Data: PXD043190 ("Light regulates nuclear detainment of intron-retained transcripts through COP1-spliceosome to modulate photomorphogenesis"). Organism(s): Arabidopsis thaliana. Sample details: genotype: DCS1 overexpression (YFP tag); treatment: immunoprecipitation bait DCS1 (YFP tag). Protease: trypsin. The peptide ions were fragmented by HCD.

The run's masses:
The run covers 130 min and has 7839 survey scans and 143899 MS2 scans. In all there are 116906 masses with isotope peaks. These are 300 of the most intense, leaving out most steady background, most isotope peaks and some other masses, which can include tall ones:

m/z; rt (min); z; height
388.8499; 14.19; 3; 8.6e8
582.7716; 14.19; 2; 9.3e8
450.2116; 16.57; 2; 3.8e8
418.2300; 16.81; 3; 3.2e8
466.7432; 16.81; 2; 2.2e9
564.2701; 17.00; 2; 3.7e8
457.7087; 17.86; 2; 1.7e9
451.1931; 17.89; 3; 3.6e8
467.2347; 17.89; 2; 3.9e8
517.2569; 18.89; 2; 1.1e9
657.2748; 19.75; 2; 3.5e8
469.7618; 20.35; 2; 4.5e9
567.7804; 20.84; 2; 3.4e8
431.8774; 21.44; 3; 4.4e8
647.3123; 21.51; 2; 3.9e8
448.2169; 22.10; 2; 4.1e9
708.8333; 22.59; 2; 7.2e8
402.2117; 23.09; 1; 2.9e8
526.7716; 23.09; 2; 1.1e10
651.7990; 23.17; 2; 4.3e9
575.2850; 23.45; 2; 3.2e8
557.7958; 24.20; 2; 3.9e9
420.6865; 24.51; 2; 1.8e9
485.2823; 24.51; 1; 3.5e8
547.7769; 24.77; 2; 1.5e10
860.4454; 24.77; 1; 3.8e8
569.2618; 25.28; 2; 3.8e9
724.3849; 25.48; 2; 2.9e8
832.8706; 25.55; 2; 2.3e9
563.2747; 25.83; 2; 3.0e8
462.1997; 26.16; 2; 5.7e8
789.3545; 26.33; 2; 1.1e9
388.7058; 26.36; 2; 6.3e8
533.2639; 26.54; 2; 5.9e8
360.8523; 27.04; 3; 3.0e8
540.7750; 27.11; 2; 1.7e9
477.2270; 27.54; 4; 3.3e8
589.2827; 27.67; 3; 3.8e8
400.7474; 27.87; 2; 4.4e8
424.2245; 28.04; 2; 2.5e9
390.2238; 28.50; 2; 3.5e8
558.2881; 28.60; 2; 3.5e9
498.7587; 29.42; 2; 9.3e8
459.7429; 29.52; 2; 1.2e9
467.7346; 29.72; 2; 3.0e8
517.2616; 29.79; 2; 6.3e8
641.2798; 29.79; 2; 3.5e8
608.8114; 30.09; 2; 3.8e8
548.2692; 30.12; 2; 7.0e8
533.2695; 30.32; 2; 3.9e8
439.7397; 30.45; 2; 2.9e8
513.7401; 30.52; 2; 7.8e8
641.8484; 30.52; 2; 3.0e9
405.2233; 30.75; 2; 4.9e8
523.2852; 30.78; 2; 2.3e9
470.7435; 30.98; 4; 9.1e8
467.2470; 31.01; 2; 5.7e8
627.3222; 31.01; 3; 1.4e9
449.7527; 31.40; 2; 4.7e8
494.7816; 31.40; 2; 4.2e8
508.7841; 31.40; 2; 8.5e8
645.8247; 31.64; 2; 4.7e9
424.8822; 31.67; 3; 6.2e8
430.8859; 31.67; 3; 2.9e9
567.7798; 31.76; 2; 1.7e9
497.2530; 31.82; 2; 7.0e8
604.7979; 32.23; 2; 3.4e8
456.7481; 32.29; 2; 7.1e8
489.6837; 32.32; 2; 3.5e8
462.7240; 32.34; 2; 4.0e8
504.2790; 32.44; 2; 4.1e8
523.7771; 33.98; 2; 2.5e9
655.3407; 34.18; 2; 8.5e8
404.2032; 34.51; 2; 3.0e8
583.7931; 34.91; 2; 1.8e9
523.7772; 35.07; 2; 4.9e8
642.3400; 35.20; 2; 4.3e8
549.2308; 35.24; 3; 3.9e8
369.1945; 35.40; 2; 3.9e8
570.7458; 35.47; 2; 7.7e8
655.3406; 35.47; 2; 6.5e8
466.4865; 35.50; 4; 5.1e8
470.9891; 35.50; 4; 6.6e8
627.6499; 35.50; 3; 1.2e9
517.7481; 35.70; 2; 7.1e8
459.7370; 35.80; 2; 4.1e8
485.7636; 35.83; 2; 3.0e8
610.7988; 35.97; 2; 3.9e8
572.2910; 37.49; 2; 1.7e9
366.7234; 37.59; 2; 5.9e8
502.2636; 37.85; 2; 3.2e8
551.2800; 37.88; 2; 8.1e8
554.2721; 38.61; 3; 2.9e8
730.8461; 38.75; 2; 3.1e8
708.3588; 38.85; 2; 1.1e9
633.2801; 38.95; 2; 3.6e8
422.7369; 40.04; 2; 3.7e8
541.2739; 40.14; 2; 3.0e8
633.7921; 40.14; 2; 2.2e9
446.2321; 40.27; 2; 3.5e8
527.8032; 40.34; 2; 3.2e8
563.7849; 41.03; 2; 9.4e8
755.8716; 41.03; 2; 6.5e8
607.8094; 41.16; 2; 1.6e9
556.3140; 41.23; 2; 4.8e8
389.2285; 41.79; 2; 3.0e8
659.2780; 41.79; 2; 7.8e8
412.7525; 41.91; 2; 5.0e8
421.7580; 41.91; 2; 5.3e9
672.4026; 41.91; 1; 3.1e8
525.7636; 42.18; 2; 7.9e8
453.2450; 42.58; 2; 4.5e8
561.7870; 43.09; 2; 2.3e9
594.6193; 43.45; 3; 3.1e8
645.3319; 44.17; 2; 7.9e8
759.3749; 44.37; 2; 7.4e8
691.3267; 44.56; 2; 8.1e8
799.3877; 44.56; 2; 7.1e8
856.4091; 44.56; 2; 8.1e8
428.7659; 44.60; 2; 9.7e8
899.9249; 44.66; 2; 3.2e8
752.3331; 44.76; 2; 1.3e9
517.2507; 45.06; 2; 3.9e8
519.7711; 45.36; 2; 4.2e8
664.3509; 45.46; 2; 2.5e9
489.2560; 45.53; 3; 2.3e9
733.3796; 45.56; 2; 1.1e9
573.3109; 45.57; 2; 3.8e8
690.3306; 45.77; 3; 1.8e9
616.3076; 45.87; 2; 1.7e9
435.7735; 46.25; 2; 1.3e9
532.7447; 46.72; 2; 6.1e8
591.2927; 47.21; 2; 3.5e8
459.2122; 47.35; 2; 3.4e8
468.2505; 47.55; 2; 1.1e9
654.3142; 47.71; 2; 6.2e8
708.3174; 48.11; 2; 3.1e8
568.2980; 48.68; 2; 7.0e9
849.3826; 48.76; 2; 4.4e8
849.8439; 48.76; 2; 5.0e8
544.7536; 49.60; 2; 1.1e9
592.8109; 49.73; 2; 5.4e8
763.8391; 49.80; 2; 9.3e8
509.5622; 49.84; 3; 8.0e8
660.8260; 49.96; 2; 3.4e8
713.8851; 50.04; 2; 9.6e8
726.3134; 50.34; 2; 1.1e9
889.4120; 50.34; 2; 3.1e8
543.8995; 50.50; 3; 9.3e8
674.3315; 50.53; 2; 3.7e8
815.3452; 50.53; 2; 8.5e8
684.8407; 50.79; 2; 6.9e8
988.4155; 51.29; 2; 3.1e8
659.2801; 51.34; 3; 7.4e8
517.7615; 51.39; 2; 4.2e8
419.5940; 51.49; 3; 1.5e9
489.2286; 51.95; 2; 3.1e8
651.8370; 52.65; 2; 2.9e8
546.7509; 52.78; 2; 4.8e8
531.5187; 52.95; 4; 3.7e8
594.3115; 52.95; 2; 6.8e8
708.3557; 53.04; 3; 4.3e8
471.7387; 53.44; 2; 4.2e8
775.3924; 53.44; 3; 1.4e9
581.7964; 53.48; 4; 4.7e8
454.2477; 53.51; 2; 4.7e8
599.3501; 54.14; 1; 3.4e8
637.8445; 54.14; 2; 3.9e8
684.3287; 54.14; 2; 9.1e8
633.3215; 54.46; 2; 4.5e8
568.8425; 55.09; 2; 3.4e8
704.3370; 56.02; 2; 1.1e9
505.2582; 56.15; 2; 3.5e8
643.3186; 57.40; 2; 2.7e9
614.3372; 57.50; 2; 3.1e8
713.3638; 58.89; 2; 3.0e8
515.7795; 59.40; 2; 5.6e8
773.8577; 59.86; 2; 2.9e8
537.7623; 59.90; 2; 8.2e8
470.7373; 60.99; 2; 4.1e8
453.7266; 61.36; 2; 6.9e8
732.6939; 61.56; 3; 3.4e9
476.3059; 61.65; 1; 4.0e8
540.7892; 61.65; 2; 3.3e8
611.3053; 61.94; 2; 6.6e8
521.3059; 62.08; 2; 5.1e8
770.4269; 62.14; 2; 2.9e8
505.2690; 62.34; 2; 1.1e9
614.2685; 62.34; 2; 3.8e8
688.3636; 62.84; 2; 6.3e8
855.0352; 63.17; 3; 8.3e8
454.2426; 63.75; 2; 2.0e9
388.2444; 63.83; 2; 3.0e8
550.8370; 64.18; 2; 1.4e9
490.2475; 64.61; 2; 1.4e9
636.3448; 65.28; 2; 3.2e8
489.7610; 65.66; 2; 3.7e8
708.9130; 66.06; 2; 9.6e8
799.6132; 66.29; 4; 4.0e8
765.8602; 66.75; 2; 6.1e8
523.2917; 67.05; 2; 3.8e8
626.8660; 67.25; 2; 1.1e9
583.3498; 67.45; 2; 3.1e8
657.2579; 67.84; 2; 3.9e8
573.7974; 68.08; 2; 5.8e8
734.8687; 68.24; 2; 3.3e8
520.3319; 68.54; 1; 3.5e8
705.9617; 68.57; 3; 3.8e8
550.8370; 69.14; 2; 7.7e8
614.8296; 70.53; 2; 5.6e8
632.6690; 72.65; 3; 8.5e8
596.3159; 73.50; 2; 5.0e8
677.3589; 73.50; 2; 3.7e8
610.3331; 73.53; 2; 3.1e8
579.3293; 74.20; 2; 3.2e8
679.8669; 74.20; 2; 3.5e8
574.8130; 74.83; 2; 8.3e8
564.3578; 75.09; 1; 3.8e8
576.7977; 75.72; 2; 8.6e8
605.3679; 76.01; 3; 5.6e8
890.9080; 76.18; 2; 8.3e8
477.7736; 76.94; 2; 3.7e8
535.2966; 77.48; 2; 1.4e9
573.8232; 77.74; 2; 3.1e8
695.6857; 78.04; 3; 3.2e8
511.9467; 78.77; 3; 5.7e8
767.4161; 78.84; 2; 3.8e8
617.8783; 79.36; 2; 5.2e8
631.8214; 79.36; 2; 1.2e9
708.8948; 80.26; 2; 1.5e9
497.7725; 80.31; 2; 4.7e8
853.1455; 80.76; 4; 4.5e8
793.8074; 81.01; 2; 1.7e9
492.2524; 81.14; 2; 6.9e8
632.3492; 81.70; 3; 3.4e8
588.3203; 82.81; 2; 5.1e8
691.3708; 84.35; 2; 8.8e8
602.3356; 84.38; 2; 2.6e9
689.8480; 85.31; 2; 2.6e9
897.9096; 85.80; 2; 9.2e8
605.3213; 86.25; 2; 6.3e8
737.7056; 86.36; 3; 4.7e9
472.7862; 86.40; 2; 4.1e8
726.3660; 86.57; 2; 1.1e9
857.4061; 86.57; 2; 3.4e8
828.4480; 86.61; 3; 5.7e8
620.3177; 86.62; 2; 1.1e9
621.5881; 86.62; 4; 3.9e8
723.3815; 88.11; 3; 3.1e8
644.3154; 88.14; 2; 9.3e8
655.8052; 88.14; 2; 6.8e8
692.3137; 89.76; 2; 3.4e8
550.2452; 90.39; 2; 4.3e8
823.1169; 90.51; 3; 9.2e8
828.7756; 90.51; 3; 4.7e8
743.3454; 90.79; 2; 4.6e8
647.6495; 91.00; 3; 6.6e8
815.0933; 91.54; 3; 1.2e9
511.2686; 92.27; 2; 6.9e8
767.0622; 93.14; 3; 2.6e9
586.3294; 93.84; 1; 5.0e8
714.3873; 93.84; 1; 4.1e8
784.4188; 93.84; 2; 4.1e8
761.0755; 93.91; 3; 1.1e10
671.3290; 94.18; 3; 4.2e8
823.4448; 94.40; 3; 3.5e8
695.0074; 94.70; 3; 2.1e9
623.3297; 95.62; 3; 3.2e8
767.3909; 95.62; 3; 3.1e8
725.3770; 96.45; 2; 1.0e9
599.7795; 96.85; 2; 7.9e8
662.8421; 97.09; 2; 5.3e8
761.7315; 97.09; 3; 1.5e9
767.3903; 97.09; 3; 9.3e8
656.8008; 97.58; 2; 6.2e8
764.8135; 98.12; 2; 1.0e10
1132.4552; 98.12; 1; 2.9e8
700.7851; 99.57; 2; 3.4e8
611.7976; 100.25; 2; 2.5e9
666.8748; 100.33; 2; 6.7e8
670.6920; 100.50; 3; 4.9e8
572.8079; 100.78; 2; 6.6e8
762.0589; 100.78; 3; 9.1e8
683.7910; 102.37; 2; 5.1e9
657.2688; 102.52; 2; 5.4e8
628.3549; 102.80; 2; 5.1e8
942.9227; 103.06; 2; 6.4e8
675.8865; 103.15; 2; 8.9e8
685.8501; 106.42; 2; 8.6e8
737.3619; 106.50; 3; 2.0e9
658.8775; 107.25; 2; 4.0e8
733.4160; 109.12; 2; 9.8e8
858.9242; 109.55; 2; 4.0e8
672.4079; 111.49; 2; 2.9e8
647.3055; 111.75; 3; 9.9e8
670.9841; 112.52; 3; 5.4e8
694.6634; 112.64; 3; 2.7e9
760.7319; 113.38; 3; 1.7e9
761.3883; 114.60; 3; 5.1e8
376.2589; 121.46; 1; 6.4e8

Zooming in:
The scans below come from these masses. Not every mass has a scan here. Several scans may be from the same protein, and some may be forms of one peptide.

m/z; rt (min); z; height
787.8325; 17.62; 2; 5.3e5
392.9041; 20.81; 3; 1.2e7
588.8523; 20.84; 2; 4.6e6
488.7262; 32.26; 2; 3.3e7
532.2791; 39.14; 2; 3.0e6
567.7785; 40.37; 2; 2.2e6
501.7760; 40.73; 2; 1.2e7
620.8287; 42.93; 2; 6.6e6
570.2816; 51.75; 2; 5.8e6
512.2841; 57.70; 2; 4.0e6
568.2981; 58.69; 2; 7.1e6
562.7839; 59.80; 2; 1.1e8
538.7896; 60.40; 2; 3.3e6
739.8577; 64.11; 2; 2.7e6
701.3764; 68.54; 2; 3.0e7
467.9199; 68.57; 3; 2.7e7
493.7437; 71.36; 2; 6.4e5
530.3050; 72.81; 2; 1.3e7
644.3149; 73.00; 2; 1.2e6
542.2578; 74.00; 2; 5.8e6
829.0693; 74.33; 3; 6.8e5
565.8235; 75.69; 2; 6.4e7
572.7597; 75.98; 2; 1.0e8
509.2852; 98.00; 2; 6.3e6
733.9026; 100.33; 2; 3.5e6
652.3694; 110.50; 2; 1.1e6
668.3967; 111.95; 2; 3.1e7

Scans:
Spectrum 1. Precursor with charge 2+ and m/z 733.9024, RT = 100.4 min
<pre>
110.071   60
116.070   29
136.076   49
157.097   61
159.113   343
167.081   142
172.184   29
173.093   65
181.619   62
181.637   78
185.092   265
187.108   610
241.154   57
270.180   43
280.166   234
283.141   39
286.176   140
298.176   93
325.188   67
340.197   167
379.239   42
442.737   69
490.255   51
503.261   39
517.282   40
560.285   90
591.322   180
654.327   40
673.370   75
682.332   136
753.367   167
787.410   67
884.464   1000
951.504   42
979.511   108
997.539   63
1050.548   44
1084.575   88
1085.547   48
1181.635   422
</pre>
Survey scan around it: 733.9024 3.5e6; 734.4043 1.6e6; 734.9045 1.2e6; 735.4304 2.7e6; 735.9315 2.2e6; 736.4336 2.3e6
ID: SVVPSIPNLGYHAL
Confidence: 0.99
Protein: Pentatricopeptide repeat-containing protein At1g02150 (At1g02150, Q8LPS6)
Peaks accounted for:
110.071 Imm-H
136.076 Imm-Y
157.097 internal-PS-CO
159.113 a2
167.081 internal-PS-H2O
185.092 internal-PS
187.108 b2
280.166 internal-PSI-H2O
286.176 b3
298.176 internal-PSI
325.188 internal-IPN
340.197 y3
442.737 y8++
503.261 y4
560.285 y5
591.322 y11++
673.370 y6
682.332 internal-PNLGYH
787.410 y7
884.464 y8
997.539 y9
1084.575 y10
1181.635 y11

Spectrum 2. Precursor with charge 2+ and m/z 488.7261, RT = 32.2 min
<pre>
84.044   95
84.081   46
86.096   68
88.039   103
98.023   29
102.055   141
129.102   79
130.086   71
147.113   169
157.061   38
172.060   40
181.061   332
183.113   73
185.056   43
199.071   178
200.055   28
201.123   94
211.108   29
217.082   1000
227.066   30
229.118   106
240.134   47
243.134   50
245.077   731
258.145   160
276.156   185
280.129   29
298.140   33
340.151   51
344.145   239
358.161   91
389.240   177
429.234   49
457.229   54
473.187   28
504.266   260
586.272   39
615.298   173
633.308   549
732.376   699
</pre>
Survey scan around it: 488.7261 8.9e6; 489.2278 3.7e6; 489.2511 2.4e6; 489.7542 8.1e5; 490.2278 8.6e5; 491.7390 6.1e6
ID: DEVEDLEK
Confidence: 0.99
Protein: 5-methyltetrahydropteroyltriglutamate--homocysteine methyltransferase 1 (MS1, O50008) (or a close relative)
Peaks accounted for:
84.044 Imm-E-H2O
84.081 Imm-K-NH3
86.096 Imm-L/I
88.039 a1
102.055 Imm-E
129.102 y1-H2O
130.086 y1-NH3
147.113 y1
201.123 internal-EV-CO
211.108 internal-EV-H2O
217.082 a2
227.066 b2-H2O
229.118 internal-EV
243.134 internal-LE
245.077 b2
258.145 y2-H2O
276.156 y2
340.151 internal-EVE-H2O
344.145 b3
358.161 internal-EVE
389.240 y3
457.229 internal-VEDL
473.187 b4
504.266 y4
615.298 y5-H2O
633.308 y5
732.376 y6

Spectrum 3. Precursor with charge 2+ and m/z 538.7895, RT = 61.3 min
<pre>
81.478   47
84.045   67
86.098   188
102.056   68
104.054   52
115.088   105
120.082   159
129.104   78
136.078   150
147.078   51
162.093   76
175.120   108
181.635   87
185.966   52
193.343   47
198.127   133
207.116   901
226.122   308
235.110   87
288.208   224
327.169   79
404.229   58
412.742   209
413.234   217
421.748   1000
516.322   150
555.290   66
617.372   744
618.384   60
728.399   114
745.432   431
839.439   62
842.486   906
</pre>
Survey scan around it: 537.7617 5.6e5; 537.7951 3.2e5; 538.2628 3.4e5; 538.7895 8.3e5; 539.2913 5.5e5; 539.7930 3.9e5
ID: SFPQTVELR
Confidence: 0.99
Protein: 5-methyltetrahydropteroyltriglutamate--homocysteine methyltransferase 1 (MS1, O50008) (or a close relative)
Peaks accounted for:
84.045 Imm-E-H2O
86.098 Imm-L/I
102.056 Imm-E
120.082 Imm-F
175.120 y1
198.127 internal-PQ-CO
207.116 a2
226.122 internal-PQ
235.110 b2
288.208 y2
412.742 y7-H2O++
413.234 y7-NH3++
421.748 y7++
516.322 y4
555.290 internal-PQTVE
617.372 y5
728.399 y6-NH3
745.432 y6
842.486 y7

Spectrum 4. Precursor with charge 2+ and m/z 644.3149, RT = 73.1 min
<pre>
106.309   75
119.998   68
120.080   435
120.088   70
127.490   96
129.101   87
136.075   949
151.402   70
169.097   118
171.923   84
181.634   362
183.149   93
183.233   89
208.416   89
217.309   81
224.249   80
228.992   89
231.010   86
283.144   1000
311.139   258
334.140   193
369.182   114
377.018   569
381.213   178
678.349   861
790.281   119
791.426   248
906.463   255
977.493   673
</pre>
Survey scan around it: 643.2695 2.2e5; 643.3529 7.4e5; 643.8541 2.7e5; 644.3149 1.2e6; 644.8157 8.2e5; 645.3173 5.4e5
ID: YFADIPAEAYK
Confidence: 0.99
Protein: 5-methyltetrahydropteroyltriglutamate--homocysteine methyltransferase 1 (MS1, O50008) (or a close relative)
Peaks accounted for:
120.080 Imm-F
129.101 y1-H2O
136.075 Imm-Y
169.097 internal-PA
283.144 a2
311.139 b2
334.140 internal-FAD
381.213 y3
678.349 y6
791.426 y7
906.463 y8
977.493 y9

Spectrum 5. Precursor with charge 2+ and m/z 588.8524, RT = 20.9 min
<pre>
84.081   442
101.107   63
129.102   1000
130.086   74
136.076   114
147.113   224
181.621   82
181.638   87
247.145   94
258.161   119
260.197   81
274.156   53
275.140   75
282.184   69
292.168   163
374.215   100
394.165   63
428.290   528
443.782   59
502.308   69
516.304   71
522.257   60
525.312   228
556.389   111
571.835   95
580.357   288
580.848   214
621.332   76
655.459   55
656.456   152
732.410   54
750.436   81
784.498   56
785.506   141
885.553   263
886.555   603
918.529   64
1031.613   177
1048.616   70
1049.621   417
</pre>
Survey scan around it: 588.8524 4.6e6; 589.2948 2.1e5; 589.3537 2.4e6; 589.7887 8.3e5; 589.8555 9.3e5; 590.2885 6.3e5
ID: KYTEVKPALK
Confidence: 0.99
Protein: 5-methyltetrahydropteroyltriglutamate--homocysteine methyltransferase 1 (MS1, O50008) (or a close relative)
Peaks accounted for:
84.081 Imm-K-NH3
101.107 a1
129.102 y1-H2O
130.086 y1-NH3
136.076 Imm-Y
147.113 y1
260.197 y2
274.156 b2-H2O
275.140 b2-NH3
282.184 internal-PAL
292.168 b2
394.165 internal-YTE
428.290 y4
516.304 y9-NH3++
522.257 b4
556.389 y5
621.332 b5
655.459 y6
732.410 b6-NH3
784.498 y7
885.553 y8
1048.616 y9

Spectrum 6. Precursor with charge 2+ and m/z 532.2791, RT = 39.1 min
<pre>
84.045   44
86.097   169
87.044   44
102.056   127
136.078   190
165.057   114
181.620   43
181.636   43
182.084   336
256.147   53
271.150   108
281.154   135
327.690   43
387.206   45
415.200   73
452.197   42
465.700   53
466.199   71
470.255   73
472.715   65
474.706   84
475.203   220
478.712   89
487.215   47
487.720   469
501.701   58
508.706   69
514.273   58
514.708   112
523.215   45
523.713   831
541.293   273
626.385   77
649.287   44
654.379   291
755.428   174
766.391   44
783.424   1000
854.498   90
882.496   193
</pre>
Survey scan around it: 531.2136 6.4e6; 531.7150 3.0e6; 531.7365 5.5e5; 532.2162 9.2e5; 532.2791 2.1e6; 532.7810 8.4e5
ID: RANQALEVY
Confidence: 0.99
Protein: Pentatricopeptide repeat-containing protein At1g02150 (At1g02150, Q8LPS6)
Peaks accounted for:
84.045 Imm-E-H2O
86.097 Imm-L/I
102.056 Imm-E
136.078 Imm-Y
182.084 y1
271.150 b5++
281.154 y2
327.690 b6++
470.255 b4
541.293 b5
626.385 a6
654.379 b6
755.428 a7
766.391 b7-NH3
783.424 b7
854.498 a8
882.496 b8

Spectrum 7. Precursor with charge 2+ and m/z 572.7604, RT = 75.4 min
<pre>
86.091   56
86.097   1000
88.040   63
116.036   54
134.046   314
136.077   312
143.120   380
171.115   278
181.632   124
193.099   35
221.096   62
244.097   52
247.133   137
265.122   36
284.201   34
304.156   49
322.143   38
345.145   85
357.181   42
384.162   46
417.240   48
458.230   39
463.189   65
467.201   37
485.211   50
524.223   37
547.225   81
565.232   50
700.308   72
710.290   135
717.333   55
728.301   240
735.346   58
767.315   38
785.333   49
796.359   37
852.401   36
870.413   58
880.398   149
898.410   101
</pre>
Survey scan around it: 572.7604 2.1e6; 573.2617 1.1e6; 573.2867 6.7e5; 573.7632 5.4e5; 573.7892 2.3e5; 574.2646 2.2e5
ID: YGYTGGEIGLD
Confidence: 0.99
Protein: 5-methyltetrahydropteroyltriglutamate--homocysteine methyltransferase 1 (MS1, O50008)
Peaks accounted for:
86.097 Imm-L/I
88.040 Imm-D
116.036 y1-H2O
134.046 y1
136.077 Imm-Y
143.120 internal-IG-CO
171.115 internal-IG
193.099 a2
221.096 b2
244.097 internal-GGE
247.133 y2
265.122 internal-YT
284.201 internal-IGL
304.156 y3
322.143 internal-GYT
345.145 internal-TGGE
357.181 internal-GGEI
384.162 b3
417.240 y4
467.201 b4-H2O
485.211 b4
524.223 b5-H2O
700.308 a7
710.290 b7-H2O
728.301 b7
870.413 a9
880.398 b9-H2O
898.410 b9

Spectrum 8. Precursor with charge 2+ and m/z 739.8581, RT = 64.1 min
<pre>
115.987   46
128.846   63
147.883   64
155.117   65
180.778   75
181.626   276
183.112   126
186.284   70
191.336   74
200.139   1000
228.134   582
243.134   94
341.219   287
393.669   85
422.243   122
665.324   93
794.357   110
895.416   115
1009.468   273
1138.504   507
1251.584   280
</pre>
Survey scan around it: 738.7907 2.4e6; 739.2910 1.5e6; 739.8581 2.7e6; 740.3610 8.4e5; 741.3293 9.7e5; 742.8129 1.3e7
ID: NLIENTEENFQK
Confidence: 0.99
Protein: Chaperonin 60 subunit beta 4, chloroplastic (CPN60B4, Q9C667)
Peaks accounted for:
200.139 a2
228.134 b2
243.134 internal-IE
341.219 b3
422.243 y3
665.324 y5
794.357 y6
895.416 y7
1009.468 y8
1138.504 y9
1251.584 y10

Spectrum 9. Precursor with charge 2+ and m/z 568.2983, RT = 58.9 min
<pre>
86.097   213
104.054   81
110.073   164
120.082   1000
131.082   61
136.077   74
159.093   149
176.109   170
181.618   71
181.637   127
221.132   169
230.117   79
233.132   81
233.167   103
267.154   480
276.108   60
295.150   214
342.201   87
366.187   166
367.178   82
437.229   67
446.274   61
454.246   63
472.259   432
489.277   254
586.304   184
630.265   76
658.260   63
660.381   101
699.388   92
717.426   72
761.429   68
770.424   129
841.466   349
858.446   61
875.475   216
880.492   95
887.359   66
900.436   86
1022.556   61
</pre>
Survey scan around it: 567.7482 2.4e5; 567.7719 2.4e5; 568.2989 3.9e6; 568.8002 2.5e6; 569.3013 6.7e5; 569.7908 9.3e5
ID: FFAAINPGNGK
Confidence: 0.99
Protein: Photosystem II 22 kDa protein, chloroplastic (PSBS, Q9XF91)
Peaks accounted for:
86.097 Imm-L/I
120.082 Imm-F
267.154 a2
295.150 b2
366.187 b3
437.229 b4
472.259 y5
586.304 y6
699.388 y7
770.424 y8
841.466 y9

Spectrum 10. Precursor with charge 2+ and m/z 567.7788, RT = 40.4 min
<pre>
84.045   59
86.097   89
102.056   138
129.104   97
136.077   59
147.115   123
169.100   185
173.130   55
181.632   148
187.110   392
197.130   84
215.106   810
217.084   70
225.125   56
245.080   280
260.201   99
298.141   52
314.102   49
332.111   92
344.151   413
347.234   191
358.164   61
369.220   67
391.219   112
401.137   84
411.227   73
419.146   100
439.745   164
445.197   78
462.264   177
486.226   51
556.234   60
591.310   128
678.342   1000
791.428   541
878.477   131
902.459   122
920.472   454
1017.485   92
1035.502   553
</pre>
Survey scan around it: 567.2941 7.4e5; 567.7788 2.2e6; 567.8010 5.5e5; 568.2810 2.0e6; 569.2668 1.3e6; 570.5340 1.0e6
ID: VDELSEDSIK
Confidence: 0.99
Protein: CRAL-TRIO domain-containing protein (Q9FML7)
Peaks accounted for:
84.045 Imm-E-H2O
86.097 Imm-L/I
102.056 Imm-E
129.104 y1-H2O
147.115 y1
187.110 a2
215.106 b2
217.084 internal-SE
245.080 internal-DE
260.201 y2
344.151 b3
347.234 y3
358.164 internal-DEL
419.146 internal-SEDS
445.197 internal-DELS
462.264 y4
591.310 y5
678.342 y6
791.428 y7
902.459 y8-H2O
920.472 y8
1017.485 y9-H2O
1035.502 y9

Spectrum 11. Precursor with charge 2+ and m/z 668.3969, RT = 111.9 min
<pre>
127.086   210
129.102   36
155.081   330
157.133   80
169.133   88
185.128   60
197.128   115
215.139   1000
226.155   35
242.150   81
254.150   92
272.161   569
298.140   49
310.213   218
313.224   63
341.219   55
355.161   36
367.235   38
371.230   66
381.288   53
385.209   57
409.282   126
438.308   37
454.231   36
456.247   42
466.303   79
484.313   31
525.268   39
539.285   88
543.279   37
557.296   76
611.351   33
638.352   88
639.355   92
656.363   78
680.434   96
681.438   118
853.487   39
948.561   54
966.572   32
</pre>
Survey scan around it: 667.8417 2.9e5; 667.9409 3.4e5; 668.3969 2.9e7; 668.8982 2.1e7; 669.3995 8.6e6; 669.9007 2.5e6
ID: ALGVDTVPVLVGPV
Confidence: 0.99
Protein: 5-methyltetrahydropteroyltriglutamate--homocysteine methyltransferase 1 (MS1, O50008)
Peaks accounted for:
127.086 internal-GP-CO
155.081 internal-GP
157.133 a2
185.128 b2
197.128 y2-H2O
215.139 y2
242.150 b3
254.150 y3-H2O
272.161 y3
310.213 internal-PVL
313.224 a4
341.219 b4
367.235 internal-LVGP
371.230 y4
385.209 internal-LGVD
409.282 internal-VPVL
456.247 b5
466.303 internal-PVLVG
484.313 y5
539.285 b6-H2O
557.296 b6
638.352 b7-H2O
656.363 b7
680.434 y7

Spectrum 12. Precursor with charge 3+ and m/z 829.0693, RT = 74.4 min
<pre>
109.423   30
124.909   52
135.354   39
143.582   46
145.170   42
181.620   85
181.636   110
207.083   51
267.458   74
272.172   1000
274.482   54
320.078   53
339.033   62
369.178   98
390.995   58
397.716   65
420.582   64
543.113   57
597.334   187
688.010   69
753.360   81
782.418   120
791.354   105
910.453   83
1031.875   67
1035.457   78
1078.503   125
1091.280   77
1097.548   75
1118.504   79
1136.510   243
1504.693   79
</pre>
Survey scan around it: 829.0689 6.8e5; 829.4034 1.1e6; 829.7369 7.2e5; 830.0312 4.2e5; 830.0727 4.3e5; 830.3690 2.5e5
ID: MYQRPDMITPGVDAQGQPLDPR
Confidence: 0.90
Protein: Splicing factor U2af small subunit A (U2AF35A, Q9S709)
Peaks accounted for:
272.172 y2
369.178 internal-PGVD
597.334 y5
782.418 y7
791.354 b6
1035.457 b8
1118.504 b9-H2O
1136.510 b9
1504.693 b13

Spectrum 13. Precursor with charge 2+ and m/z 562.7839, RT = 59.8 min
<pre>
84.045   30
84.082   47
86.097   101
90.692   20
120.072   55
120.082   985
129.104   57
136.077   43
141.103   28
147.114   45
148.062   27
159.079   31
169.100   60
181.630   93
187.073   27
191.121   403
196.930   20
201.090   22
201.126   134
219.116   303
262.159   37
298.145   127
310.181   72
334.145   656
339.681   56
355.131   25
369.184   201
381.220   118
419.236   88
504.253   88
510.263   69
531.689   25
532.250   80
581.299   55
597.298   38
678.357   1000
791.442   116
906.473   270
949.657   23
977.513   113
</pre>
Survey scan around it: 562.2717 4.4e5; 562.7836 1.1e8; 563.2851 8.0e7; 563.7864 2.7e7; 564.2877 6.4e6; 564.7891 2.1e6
Relative to scan 4, this peptide measures about 163.06 Da lighter. Recurring here: scan 4's y3, y6, y7, y8 and y9.
ID: FADIPAEAYK
Confidence: 0.99
Protein: 5-methyltetrahydropteroyltriglutamate--homocysteine methyltransferase 1 (MS1, O50008) (or a close relative)
Peaks accounted for:
84.045 Imm-E-H2O
84.082 Imm-K-NH3
86.097 Imm-L/I
120.082 Imm-F
129.104 y1-H2O
136.077 Imm-Y
141.103 internal-PA-CO
147.114 y1
159.079 internal-AD-CO
169.100 internal-PA
187.073 internal-AD
191.121 a2
201.090 internal-AE
219.116 b2
298.145 internal-PAE
310.181 y2
334.145 b3
339.681 y6++
369.184 internal-PAEA
381.220 y3
510.263 y4
532.250 internal-PAEAY
581.299 y5
678.357 y6
791.442 y7
906.473 y8
977.513 y9

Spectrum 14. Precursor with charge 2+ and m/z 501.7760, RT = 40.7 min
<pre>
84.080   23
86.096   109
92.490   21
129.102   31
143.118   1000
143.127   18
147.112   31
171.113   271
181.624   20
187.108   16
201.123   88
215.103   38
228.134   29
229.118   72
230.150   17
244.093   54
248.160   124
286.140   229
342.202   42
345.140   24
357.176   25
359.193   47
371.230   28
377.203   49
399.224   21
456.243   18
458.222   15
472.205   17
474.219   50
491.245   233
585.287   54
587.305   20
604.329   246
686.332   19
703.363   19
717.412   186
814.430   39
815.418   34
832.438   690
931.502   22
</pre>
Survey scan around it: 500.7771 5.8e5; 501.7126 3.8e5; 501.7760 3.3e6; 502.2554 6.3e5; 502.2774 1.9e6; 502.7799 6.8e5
ID: AVDLINETK
Confidence: 0.99
Protein: 5-methyltetrahydropteroyltriglutamate--homocysteine methyltransferase 1 (MS1, O50008) (or a close relative)
Peaks accounted for:
84.080 Imm-K-NH3
86.096 Imm-L/I
129.102 y1-H2O
143.118 a2
147.112 y1
171.113 b2
187.108 internal-VD-CO
201.123 internal-DL-CO
215.103 internal-VD
228.134 internal-IN
229.118 internal-DL
230.150 y2-H2O
244.093 internal-NE
248.160 y2
286.140 b3
342.202 internal-DLI
345.140 internal-NET
357.176 internal-INE
359.193 y3-H2O
371.230 a4
377.203 y3
399.224 b4
456.243 internal-DLIN
458.222 internal-INET
474.219 y4-NH3
491.245 y4
587.305 y5-NH3
604.329 y5
717.412 y6
814.430 y7-H2O
815.418 y7-NH3
832.438 y7
931.502 y8

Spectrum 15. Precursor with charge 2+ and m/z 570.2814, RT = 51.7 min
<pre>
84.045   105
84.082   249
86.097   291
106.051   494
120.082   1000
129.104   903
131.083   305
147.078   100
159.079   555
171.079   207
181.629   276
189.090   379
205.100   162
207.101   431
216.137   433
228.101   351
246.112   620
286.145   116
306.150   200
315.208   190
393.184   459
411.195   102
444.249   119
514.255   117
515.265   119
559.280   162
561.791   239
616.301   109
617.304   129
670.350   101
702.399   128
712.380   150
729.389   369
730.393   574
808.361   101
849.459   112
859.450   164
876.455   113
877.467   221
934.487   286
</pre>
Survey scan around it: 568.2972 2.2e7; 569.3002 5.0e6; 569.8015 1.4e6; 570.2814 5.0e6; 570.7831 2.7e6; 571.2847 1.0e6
ID: SKVEDGIFGTS
Confidence: 0.99
Protein: Photosystem II 22 kDa protein, chloroplastic (PSBS, Q9XF91)
Peaks accounted for:
84.045 Imm-E-H2O
84.082 Imm-K-NH3
86.097 Imm-L/I
106.051 y1
120.082 Imm-F
131.083 internal-GT-CO
159.079 internal-GT
189.090 y2-H2O
205.100 internal-FG
207.101 y2
216.137 b2
246.112 y3-H2O
286.145 internal-DGI
306.150 internal-FGT
315.208 b3
393.184 y4-H2O
411.195 y4
444.249 b4
559.280 b5
616.301 b6
729.389 b7
876.455 b8

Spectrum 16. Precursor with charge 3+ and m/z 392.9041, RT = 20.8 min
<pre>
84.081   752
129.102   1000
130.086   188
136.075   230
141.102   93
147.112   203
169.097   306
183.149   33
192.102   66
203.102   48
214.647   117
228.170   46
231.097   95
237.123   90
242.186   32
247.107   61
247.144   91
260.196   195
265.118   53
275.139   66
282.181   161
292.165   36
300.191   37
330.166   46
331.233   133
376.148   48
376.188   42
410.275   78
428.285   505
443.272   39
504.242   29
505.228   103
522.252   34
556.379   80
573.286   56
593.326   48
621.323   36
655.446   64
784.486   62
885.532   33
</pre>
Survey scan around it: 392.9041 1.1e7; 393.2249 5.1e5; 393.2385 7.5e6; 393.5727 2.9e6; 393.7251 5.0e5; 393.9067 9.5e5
Same neutral mass as scan 5, in a different charge state and at about the same time. Recurring here: that scan's b4, b5, y1, y2, y4, y5, y6 and y7.
ID: KYTEVKPALK
Confidence: 0.99
Protein: 5-methyltetrahydropteroyltriglutamate--homocysteine methyltransferase 1 (MS1, O50008) (or a close relative)
Peaks accounted for:
84.081 Imm-K-NH3
129.102 y1-H2O
130.086 y1-NH3
136.075 Imm-Y
141.102 internal-PA-CO
147.112 y1
169.097 internal-PA
203.102 internal-TE-CO
214.647 y4++
228.170 internal-VK
231.097 internal-TE
237.123 internal-YT-CO
242.186 y2-H2O
247.107 internal-YT-H2O
260.196 y2
265.118 internal-YT
275.139 b2-NH3
282.181 internal-PAL
292.165 b2
330.166 internal-TEV
331.233 y3
376.188 b3-NH3
410.275 y4-H2O
428.285 y4
443.272 y8++
504.242 b4-H2O
505.228 b4-NH3
522.252 b4
556.379 y5
593.326 a5
621.323 b5
655.446 y6
784.486 y7
885.532 y8

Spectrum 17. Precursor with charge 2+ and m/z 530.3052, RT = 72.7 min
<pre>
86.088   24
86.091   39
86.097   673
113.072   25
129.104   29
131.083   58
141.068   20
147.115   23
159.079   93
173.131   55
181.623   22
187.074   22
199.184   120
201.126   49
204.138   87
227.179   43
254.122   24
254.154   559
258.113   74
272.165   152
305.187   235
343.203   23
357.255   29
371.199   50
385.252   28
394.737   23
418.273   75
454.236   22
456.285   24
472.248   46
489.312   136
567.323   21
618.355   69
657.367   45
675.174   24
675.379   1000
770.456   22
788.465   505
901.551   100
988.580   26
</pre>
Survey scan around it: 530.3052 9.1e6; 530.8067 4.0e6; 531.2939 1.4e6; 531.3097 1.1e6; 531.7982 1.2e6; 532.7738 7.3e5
ID: ASLLGEALTGK
Confidence: 0.99
Protein: Photosystem II 22 kDa protein, chloroplastic (PSBS, Q9XF91)
Peaks accounted for:
86.097 Imm-L/I
129.104 y1-H2O
131.083 a2
141.068 b2-H2O
147.115 y1
159.079 b2
173.131 internal-SL-CO
187.074 internal-GE
199.184 internal-LL-CO
201.126 internal-SL
204.138 y2
227.179 internal-LL
254.154 b3-H2O
258.113 internal-GEA
272.165 b3
305.187 y3
343.203 internal-ALTG
357.255 a4
371.199 internal-LGEA
385.252 b4
394.737 y8++
418.273 y4
489.312 y5
618.355 y6
657.367 y7-H2O
675.379 y7
770.456 y8-H2O
788.465 y8
901.551 y9
988.580 y10

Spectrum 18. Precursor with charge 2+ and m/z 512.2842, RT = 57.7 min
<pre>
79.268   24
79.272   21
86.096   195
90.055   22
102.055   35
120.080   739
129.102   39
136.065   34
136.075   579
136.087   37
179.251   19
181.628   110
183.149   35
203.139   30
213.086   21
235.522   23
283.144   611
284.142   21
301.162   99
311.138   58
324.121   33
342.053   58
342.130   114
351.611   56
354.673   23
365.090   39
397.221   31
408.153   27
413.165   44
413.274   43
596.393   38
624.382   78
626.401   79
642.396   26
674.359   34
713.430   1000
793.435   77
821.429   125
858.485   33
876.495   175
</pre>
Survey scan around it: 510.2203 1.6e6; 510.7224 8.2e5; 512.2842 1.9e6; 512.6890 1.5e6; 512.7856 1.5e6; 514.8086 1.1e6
ID: FYSGRPIIA
Confidence: 0.99
Protein: Splicing factor U2af small subunit A (U2AF35A, Q9S709) (or a close relative)
Peaks accounted for:
86.096 Imm-L/I
90.055 y1
120.080 Imm-F
136.075 Imm-Y
203.139 y2
283.144 a2
301.162 internal-SGR
311.138 b2
354.673 b6++
413.274 y4
626.401 y6
713.430 y7
793.435 a7
821.429 b7
858.485 y8-H2O
876.495 y8

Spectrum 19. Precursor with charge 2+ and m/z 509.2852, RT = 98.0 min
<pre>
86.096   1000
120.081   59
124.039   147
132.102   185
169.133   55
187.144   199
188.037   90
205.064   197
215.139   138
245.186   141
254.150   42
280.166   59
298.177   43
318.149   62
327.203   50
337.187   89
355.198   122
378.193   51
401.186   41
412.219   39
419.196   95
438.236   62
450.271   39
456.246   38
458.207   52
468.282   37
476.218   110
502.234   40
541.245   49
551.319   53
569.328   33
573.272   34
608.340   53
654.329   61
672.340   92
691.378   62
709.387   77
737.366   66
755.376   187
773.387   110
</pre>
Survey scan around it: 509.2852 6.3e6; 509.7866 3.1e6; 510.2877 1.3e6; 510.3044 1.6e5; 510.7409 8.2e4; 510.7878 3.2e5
ID: GM[Oxidation]LTGPVTIL
Confidence: 0.99
Protein: 5-methyltetrahydropteroyltriglutamate--homocysteine methyltransferase 1 (MS1, O50008) (or a close relative)
Peaks accounted for:
86.096 Imm-L/I
132.102 y1
187.144 internal-LT-CO
205.064 b2
215.139 internal-LT
245.186 y2
254.150 b3-CH4SO
280.166 internal-PVT-H2O
298.177 internal-PVT
318.149 b3
355.198 b4-CH4SO
401.186 b4-H2O
412.219 b5-CH4SO
419.196 b4
458.207 b5-H2O
476.218 b5
573.272 b6
608.340 b7-CH4SO
654.329 b7-H2O
672.340 b7
709.387 b8-CH4SO
755.376 b8-H2O
773.387 b8

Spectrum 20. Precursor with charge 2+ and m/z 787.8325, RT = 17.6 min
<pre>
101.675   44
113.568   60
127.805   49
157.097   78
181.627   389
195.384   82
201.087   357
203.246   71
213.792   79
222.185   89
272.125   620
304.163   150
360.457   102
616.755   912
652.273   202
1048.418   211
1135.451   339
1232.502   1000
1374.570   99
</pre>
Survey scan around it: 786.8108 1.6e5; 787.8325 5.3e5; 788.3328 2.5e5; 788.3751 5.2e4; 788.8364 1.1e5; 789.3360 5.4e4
ID: AEAAPSGGENEEEER
Confidence: 0.90
Protein: Probable E3 ubiquitin-protein ligase LOG2 (LOG2, Q9S752)
Peaks accounted for:
201.087 b2
272.125 b3
304.163 y2
616.755 y11++
652.273 y12++
1048.418 y9
1135.451 y10
1232.502 y11
1374.570 y13

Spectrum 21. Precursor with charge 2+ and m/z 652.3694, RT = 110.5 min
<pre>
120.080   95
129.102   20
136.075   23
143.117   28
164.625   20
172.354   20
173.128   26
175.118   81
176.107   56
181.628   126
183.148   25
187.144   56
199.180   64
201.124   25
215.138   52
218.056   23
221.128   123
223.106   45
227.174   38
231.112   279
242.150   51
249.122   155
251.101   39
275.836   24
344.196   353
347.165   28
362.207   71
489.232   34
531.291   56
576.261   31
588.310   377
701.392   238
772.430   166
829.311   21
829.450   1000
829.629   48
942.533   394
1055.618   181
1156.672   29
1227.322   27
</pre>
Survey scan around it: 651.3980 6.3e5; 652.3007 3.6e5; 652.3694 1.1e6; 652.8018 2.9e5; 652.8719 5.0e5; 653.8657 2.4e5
ID: FTLLGAIGALGDR
Confidence: 0.99
Protein: Photosystem II 22 kDa protein, chloroplastic (PSBS, Q9XF91)
Peaks accounted for:
120.080 Imm-F
175.118 y1
187.144 internal-TL-CO
199.180 internal-LL-CO
215.138 internal-TL
221.128 a2
227.174 internal-LL
231.112 b2-H2O
242.150 internal-LGA
249.122 b2
344.196 b3-H2O
347.165 y3
362.207 b3
531.291 y5
588.310 y6
701.392 y7
772.430 y8
829.450 y9
942.533 y10
1055.618 y11
1156.672 y12

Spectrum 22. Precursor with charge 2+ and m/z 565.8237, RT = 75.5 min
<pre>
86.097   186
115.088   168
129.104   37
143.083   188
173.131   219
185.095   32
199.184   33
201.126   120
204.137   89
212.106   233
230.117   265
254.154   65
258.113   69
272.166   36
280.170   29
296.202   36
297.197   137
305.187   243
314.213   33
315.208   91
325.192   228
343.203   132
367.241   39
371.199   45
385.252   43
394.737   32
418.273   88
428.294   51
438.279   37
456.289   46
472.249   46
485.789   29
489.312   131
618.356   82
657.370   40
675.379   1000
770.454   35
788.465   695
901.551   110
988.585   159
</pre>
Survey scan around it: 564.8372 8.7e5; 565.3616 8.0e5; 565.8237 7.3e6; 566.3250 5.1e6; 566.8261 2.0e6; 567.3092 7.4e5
Compared with scan 17, the neutral mass is about 71.04 Da heavier. Recurring here: that scan's y4, y5, y6, y7, y8, y8++, y9 and y10. Moved by the same mass: scan 17's b2 to 230.117 (b3 here), b3 to 343.203 (b4 here), b4 to 456.289 (b5 here).
ID: AASLLGEALTGK
Confidence: 0.99
Protein: Photosystem II 22 kDa protein, chloroplastic (PSBS, Q9XF91)
Peaks accounted for:
86.097 Imm-L/I
115.088 a2
129.104 y1-H2O
143.083 b2
173.131 internal-SL-CO
201.126 internal-SL
204.137 y2
212.106 b3-H2O
230.117 b3
254.154 internal-ASL-H2O
258.113 internal-GEA
272.166 internal-ASL
296.202 internal-SLL-H2O
305.187 y3
314.213 internal-SLL
315.208 a4
325.192 b4-H2O
343.203 b4
371.199 internal-LGEA
385.252 internal-ASLL
394.737 y8++
418.273 y4
428.294 a5
438.279 b5-H2O
456.289 b5
485.789 y10-H2O++
489.312 y5
618.356 y6
657.370 y7-H2O
675.379 y7
770.454 y8-H2O
788.465 y8
901.551 y9
988.585 y10

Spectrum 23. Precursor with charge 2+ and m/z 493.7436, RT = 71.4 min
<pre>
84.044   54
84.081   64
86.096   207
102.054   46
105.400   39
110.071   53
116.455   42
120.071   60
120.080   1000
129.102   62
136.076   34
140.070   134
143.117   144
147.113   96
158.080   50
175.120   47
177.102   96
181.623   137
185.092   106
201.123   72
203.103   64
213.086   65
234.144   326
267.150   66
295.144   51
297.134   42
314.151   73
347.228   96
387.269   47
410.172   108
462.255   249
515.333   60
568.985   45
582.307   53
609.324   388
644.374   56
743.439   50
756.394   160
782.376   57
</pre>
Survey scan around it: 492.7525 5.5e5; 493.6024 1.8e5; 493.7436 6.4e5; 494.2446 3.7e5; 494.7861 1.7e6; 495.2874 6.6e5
ID: ETFFDISK
Confidence: 0.95
Protein: RAN GTPase-activating protein 2 (RANGAP2, Q9M651)
Peaks accounted for:
84.044 Imm-E-H2O
84.081 Imm-K-NH3
86.096 Imm-L/I
102.054 a1
120.080 Imm-F
129.102 y1-H2O
147.113 y1
201.123 internal-IS
203.103 a2
213.086 b2-H2O
234.144 y2
267.150 internal-FF-CO
295.144 internal-FF
347.228 y3
410.172 internal-FFD
462.255 y4
609.324 y5
756.394 y6

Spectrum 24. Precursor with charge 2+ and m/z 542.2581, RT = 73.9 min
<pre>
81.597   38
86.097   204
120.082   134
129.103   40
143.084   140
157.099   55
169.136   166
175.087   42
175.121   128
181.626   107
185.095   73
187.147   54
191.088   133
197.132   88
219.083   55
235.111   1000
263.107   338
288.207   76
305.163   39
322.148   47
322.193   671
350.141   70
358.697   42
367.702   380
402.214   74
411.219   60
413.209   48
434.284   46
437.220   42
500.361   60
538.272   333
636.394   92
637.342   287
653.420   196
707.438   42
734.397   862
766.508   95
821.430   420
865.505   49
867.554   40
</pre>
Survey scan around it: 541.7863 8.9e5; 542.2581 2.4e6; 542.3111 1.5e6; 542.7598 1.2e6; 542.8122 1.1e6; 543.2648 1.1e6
ID: DFSPVTDFR
Confidence: 0.99
Protein: Splicing factor U2af small subunit A (U2AF35A, Q9S709) (or a close relative)
Peaks accounted for:
120.082 Imm-F
157.099 internal-SP-CO
169.136 internal-PV-CO
175.121 y1
185.095 internal-SP
197.132 internal-PV
235.111 a2
263.107 b2
305.163 y2-NH3
322.148 a3
322.193 y2
350.141 b3
358.697 y6-H2O++
367.702 y6++
402.214 y7-H2O++
411.219 y7++
413.209 internal-PVTD
437.220 y3
538.272 y4
637.342 y5
734.397 y6
821.430 y7

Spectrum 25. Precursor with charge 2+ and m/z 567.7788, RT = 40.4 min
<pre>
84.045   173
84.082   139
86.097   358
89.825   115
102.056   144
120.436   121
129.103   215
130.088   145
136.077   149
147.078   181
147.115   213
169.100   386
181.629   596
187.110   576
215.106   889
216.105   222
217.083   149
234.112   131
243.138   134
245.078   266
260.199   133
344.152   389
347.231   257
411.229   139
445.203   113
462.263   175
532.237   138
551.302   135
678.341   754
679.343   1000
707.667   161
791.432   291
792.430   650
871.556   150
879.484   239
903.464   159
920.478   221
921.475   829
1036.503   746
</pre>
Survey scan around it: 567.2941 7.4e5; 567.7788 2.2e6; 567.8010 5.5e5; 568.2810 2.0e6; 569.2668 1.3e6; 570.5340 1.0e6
Same precursor as scan 10 and at about the same time. Recurring here: that scan's b3, y1, y2, y3, y4, y6, y7 and y8.
ID: VDELSEDSIK
Confidence: 0.99
Protein: CRAL-TRIO domain-containing protein (Q9FML7)
Peaks accounted for:
84.045 Imm-E-H2O
84.082 Imm-K-NH3
86.097 Imm-L/I
102.056 Imm-E
129.103 y1-H2O
130.088 y1-NH3
147.115 y1
187.110 a2
215.106 b2
260.199 y2
344.152 b3
347.231 y3
462.263 y4
678.341 y6
791.432 y7
920.478 y8

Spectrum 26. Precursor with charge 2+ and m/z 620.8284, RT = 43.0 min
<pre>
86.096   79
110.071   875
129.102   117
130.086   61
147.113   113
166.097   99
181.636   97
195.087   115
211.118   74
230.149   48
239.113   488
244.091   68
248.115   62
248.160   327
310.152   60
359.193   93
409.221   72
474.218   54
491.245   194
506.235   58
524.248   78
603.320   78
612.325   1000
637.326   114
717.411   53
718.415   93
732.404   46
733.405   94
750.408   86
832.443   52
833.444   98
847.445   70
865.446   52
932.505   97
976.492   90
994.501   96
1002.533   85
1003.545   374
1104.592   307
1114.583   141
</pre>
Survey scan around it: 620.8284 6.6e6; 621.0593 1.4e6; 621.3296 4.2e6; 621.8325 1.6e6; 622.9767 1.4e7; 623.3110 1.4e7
Against scan 14, the neutral mass is about 238.10 Da heavier. The peaks in common include that scan's y1, y2, y4, y6 and y7. Shifted by that mass: scan 14's b2 to 409.221 (b4 here), b3 to 524.248 (b5 here), b4 to 637.326 (b6 here).
ID: HTAVDLINETK
Confidence: 0.99
Protein: 5-methyltetrahydropteroyltriglutamate--homocysteine methyltransferase 1 (MS1, O50008) (or a close relative)
Peaks accounted for:
86.096 Imm-L/I
110.071 Imm-H
129.102 y1-H2O
130.086 y1-NH3
147.113 y1
211.118 a2
230.149 y2-H2O
239.113 b2
244.091 internal-NE
248.160 y2
310.152 b3
359.193 y3-H2O
409.221 b4
474.218 y4-NH3
491.245 y4
506.235 b5-H2O
524.248 b5
612.325 p-NH3++
637.326 b6
717.411 y6
732.404 b7-H2O
750.408 b7
832.443 y7
847.445 b8-NH3
976.492 b9-NH3
1002.533 y9

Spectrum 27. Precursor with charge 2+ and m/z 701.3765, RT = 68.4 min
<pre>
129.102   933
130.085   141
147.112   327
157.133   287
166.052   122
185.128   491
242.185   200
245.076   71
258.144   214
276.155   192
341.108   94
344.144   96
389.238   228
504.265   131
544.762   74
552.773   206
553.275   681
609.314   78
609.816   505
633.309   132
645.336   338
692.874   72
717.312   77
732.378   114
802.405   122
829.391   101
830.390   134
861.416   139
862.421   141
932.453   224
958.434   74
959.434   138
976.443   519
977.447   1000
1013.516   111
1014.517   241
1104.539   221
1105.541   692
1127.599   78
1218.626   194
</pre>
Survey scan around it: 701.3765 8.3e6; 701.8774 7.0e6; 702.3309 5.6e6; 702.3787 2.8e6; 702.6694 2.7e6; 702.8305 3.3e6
Relative to scan 2, this peptide measures about 425.30 Da heavier. Recurring here: scan 2's y1, y2, y3, y4, y5 and y6.
ID: LAIKDEVEDLEK
Confidence: 0.99
Protein: 5-methyltetrahydropteroyltriglutamate--homocysteine methyltransferase 1 (MS1, O50008) (or a close relative)
Peaks accounted for:
129.102 y1-H2O
130.085 y1-NH3
147.112 y1
157.133 a2
185.128 b2
258.144 y2-H2O
276.155 y2
344.144 internal-DEV
389.238 y3
504.265 y4
552.773 y9++
609.314 y10++
633.309 y5
732.378 y6
861.416 y7
862.421 y7 13C
958.434 y8-H2O
976.443 y8
1013.516 b9
1104.539 y9

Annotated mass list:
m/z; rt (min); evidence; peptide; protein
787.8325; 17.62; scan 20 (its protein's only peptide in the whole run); AEAAPSGGENEEEER; LOG2 (rests on one peptide)
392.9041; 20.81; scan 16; KYTEVKPALK; MS1 (or a close relative)
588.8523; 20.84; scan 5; KYTEVKPALK; MS1 (or a close relative)
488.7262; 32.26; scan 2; DEVEDLEK; MS1 (or a close relative)
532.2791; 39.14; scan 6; RANQALEVY; At1g02150
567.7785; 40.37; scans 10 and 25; VDELSEDSIK; CRAL-TRIO domain-containing protein (Q9FML7)
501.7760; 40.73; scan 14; AVDLINETK; MS1 (or a close relative)
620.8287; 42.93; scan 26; HTAVDLINETK; MS1 (or a close relative)
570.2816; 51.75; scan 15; SKVEDGIFGTS; PSBS
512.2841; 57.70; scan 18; FYSGRPIIA; U2AF35A (or a close relative)
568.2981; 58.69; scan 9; FFAAINPGNGK; PSBS
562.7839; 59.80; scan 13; FADIPAEAYK; MS1 (or a close relative)
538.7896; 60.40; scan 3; SFPQTVELR; MS1 (or a close relative)
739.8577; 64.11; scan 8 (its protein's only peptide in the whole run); NLIENTEENFQK; CPN60B4 (rests on one peptide)
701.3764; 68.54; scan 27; LAIKDEVEDLEK; MS1 (or a close relative)
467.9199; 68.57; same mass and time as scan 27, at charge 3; LAIKDEVEDLEK; MS1 (or a close relative)
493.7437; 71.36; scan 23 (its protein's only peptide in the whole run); ETFFDISK; RANGAP2 (rests on one peptide)
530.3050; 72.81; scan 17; ASLLGEALTGK; PSBS
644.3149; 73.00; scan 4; YFADIPAEAYK; MS1 (or a close relative)
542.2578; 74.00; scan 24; DFSPVTDFR; U2AF35A (or a close relative)
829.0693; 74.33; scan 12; MYQRPDMITPGVDAQGQPLDPR; U2AF35A
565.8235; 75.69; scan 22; AASLLGEALTGK; PSBS
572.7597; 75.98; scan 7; YGYTGGEIGLD; MS1
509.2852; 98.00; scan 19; GM[Oxidation]LTGPVTIL; MS1 (or a close relative)
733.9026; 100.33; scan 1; SVVPSIPNLGYHAL; At1g02150
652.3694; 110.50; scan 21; FTLLGAIGALGDR; PSBS
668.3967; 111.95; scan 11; ALGVDTVPVLVGPV; MS1

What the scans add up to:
- Scans 1 and 6: 2 peptides of Pentatricopeptide repeat-containing protein At1g02150 (At1g02150, Q8LPS6). These scans cover residues 114-122 and 338-351 of its 524 residues.
- Scans 2, 3, 4, 5, 7, 11, 13, 14, 16, 19, 26 and 27: 11 peptides of 5-methyltetrahydropteroyltriglutamate--homocysteine methyltransferase 1 (MS1, O50008). These scans cover residues 82-92, 146-159, 243-253, 332-342, 439-447, 556-565, 585-596 and 739-748 of its 765 residues. 9 of the peptides could also come from a close relative.
- Scans 9, 15, 17, 21 and 22: 5 peptides of Photosystem II 22 kDa protein, chloroplastic (PSBS, Q9XF91). These scans cover residues 70-80, 102-113, 140-152 and 246-256 of its 265 residues.
- Scans 12, 18 and 24: 3 peptides of Splicing factor U2af small subunit A (U2AF35A, Q9S709). These scans cover residues 51-72 and 133-150 of its 296 residues. 2 of the peptides could also come from a close relative.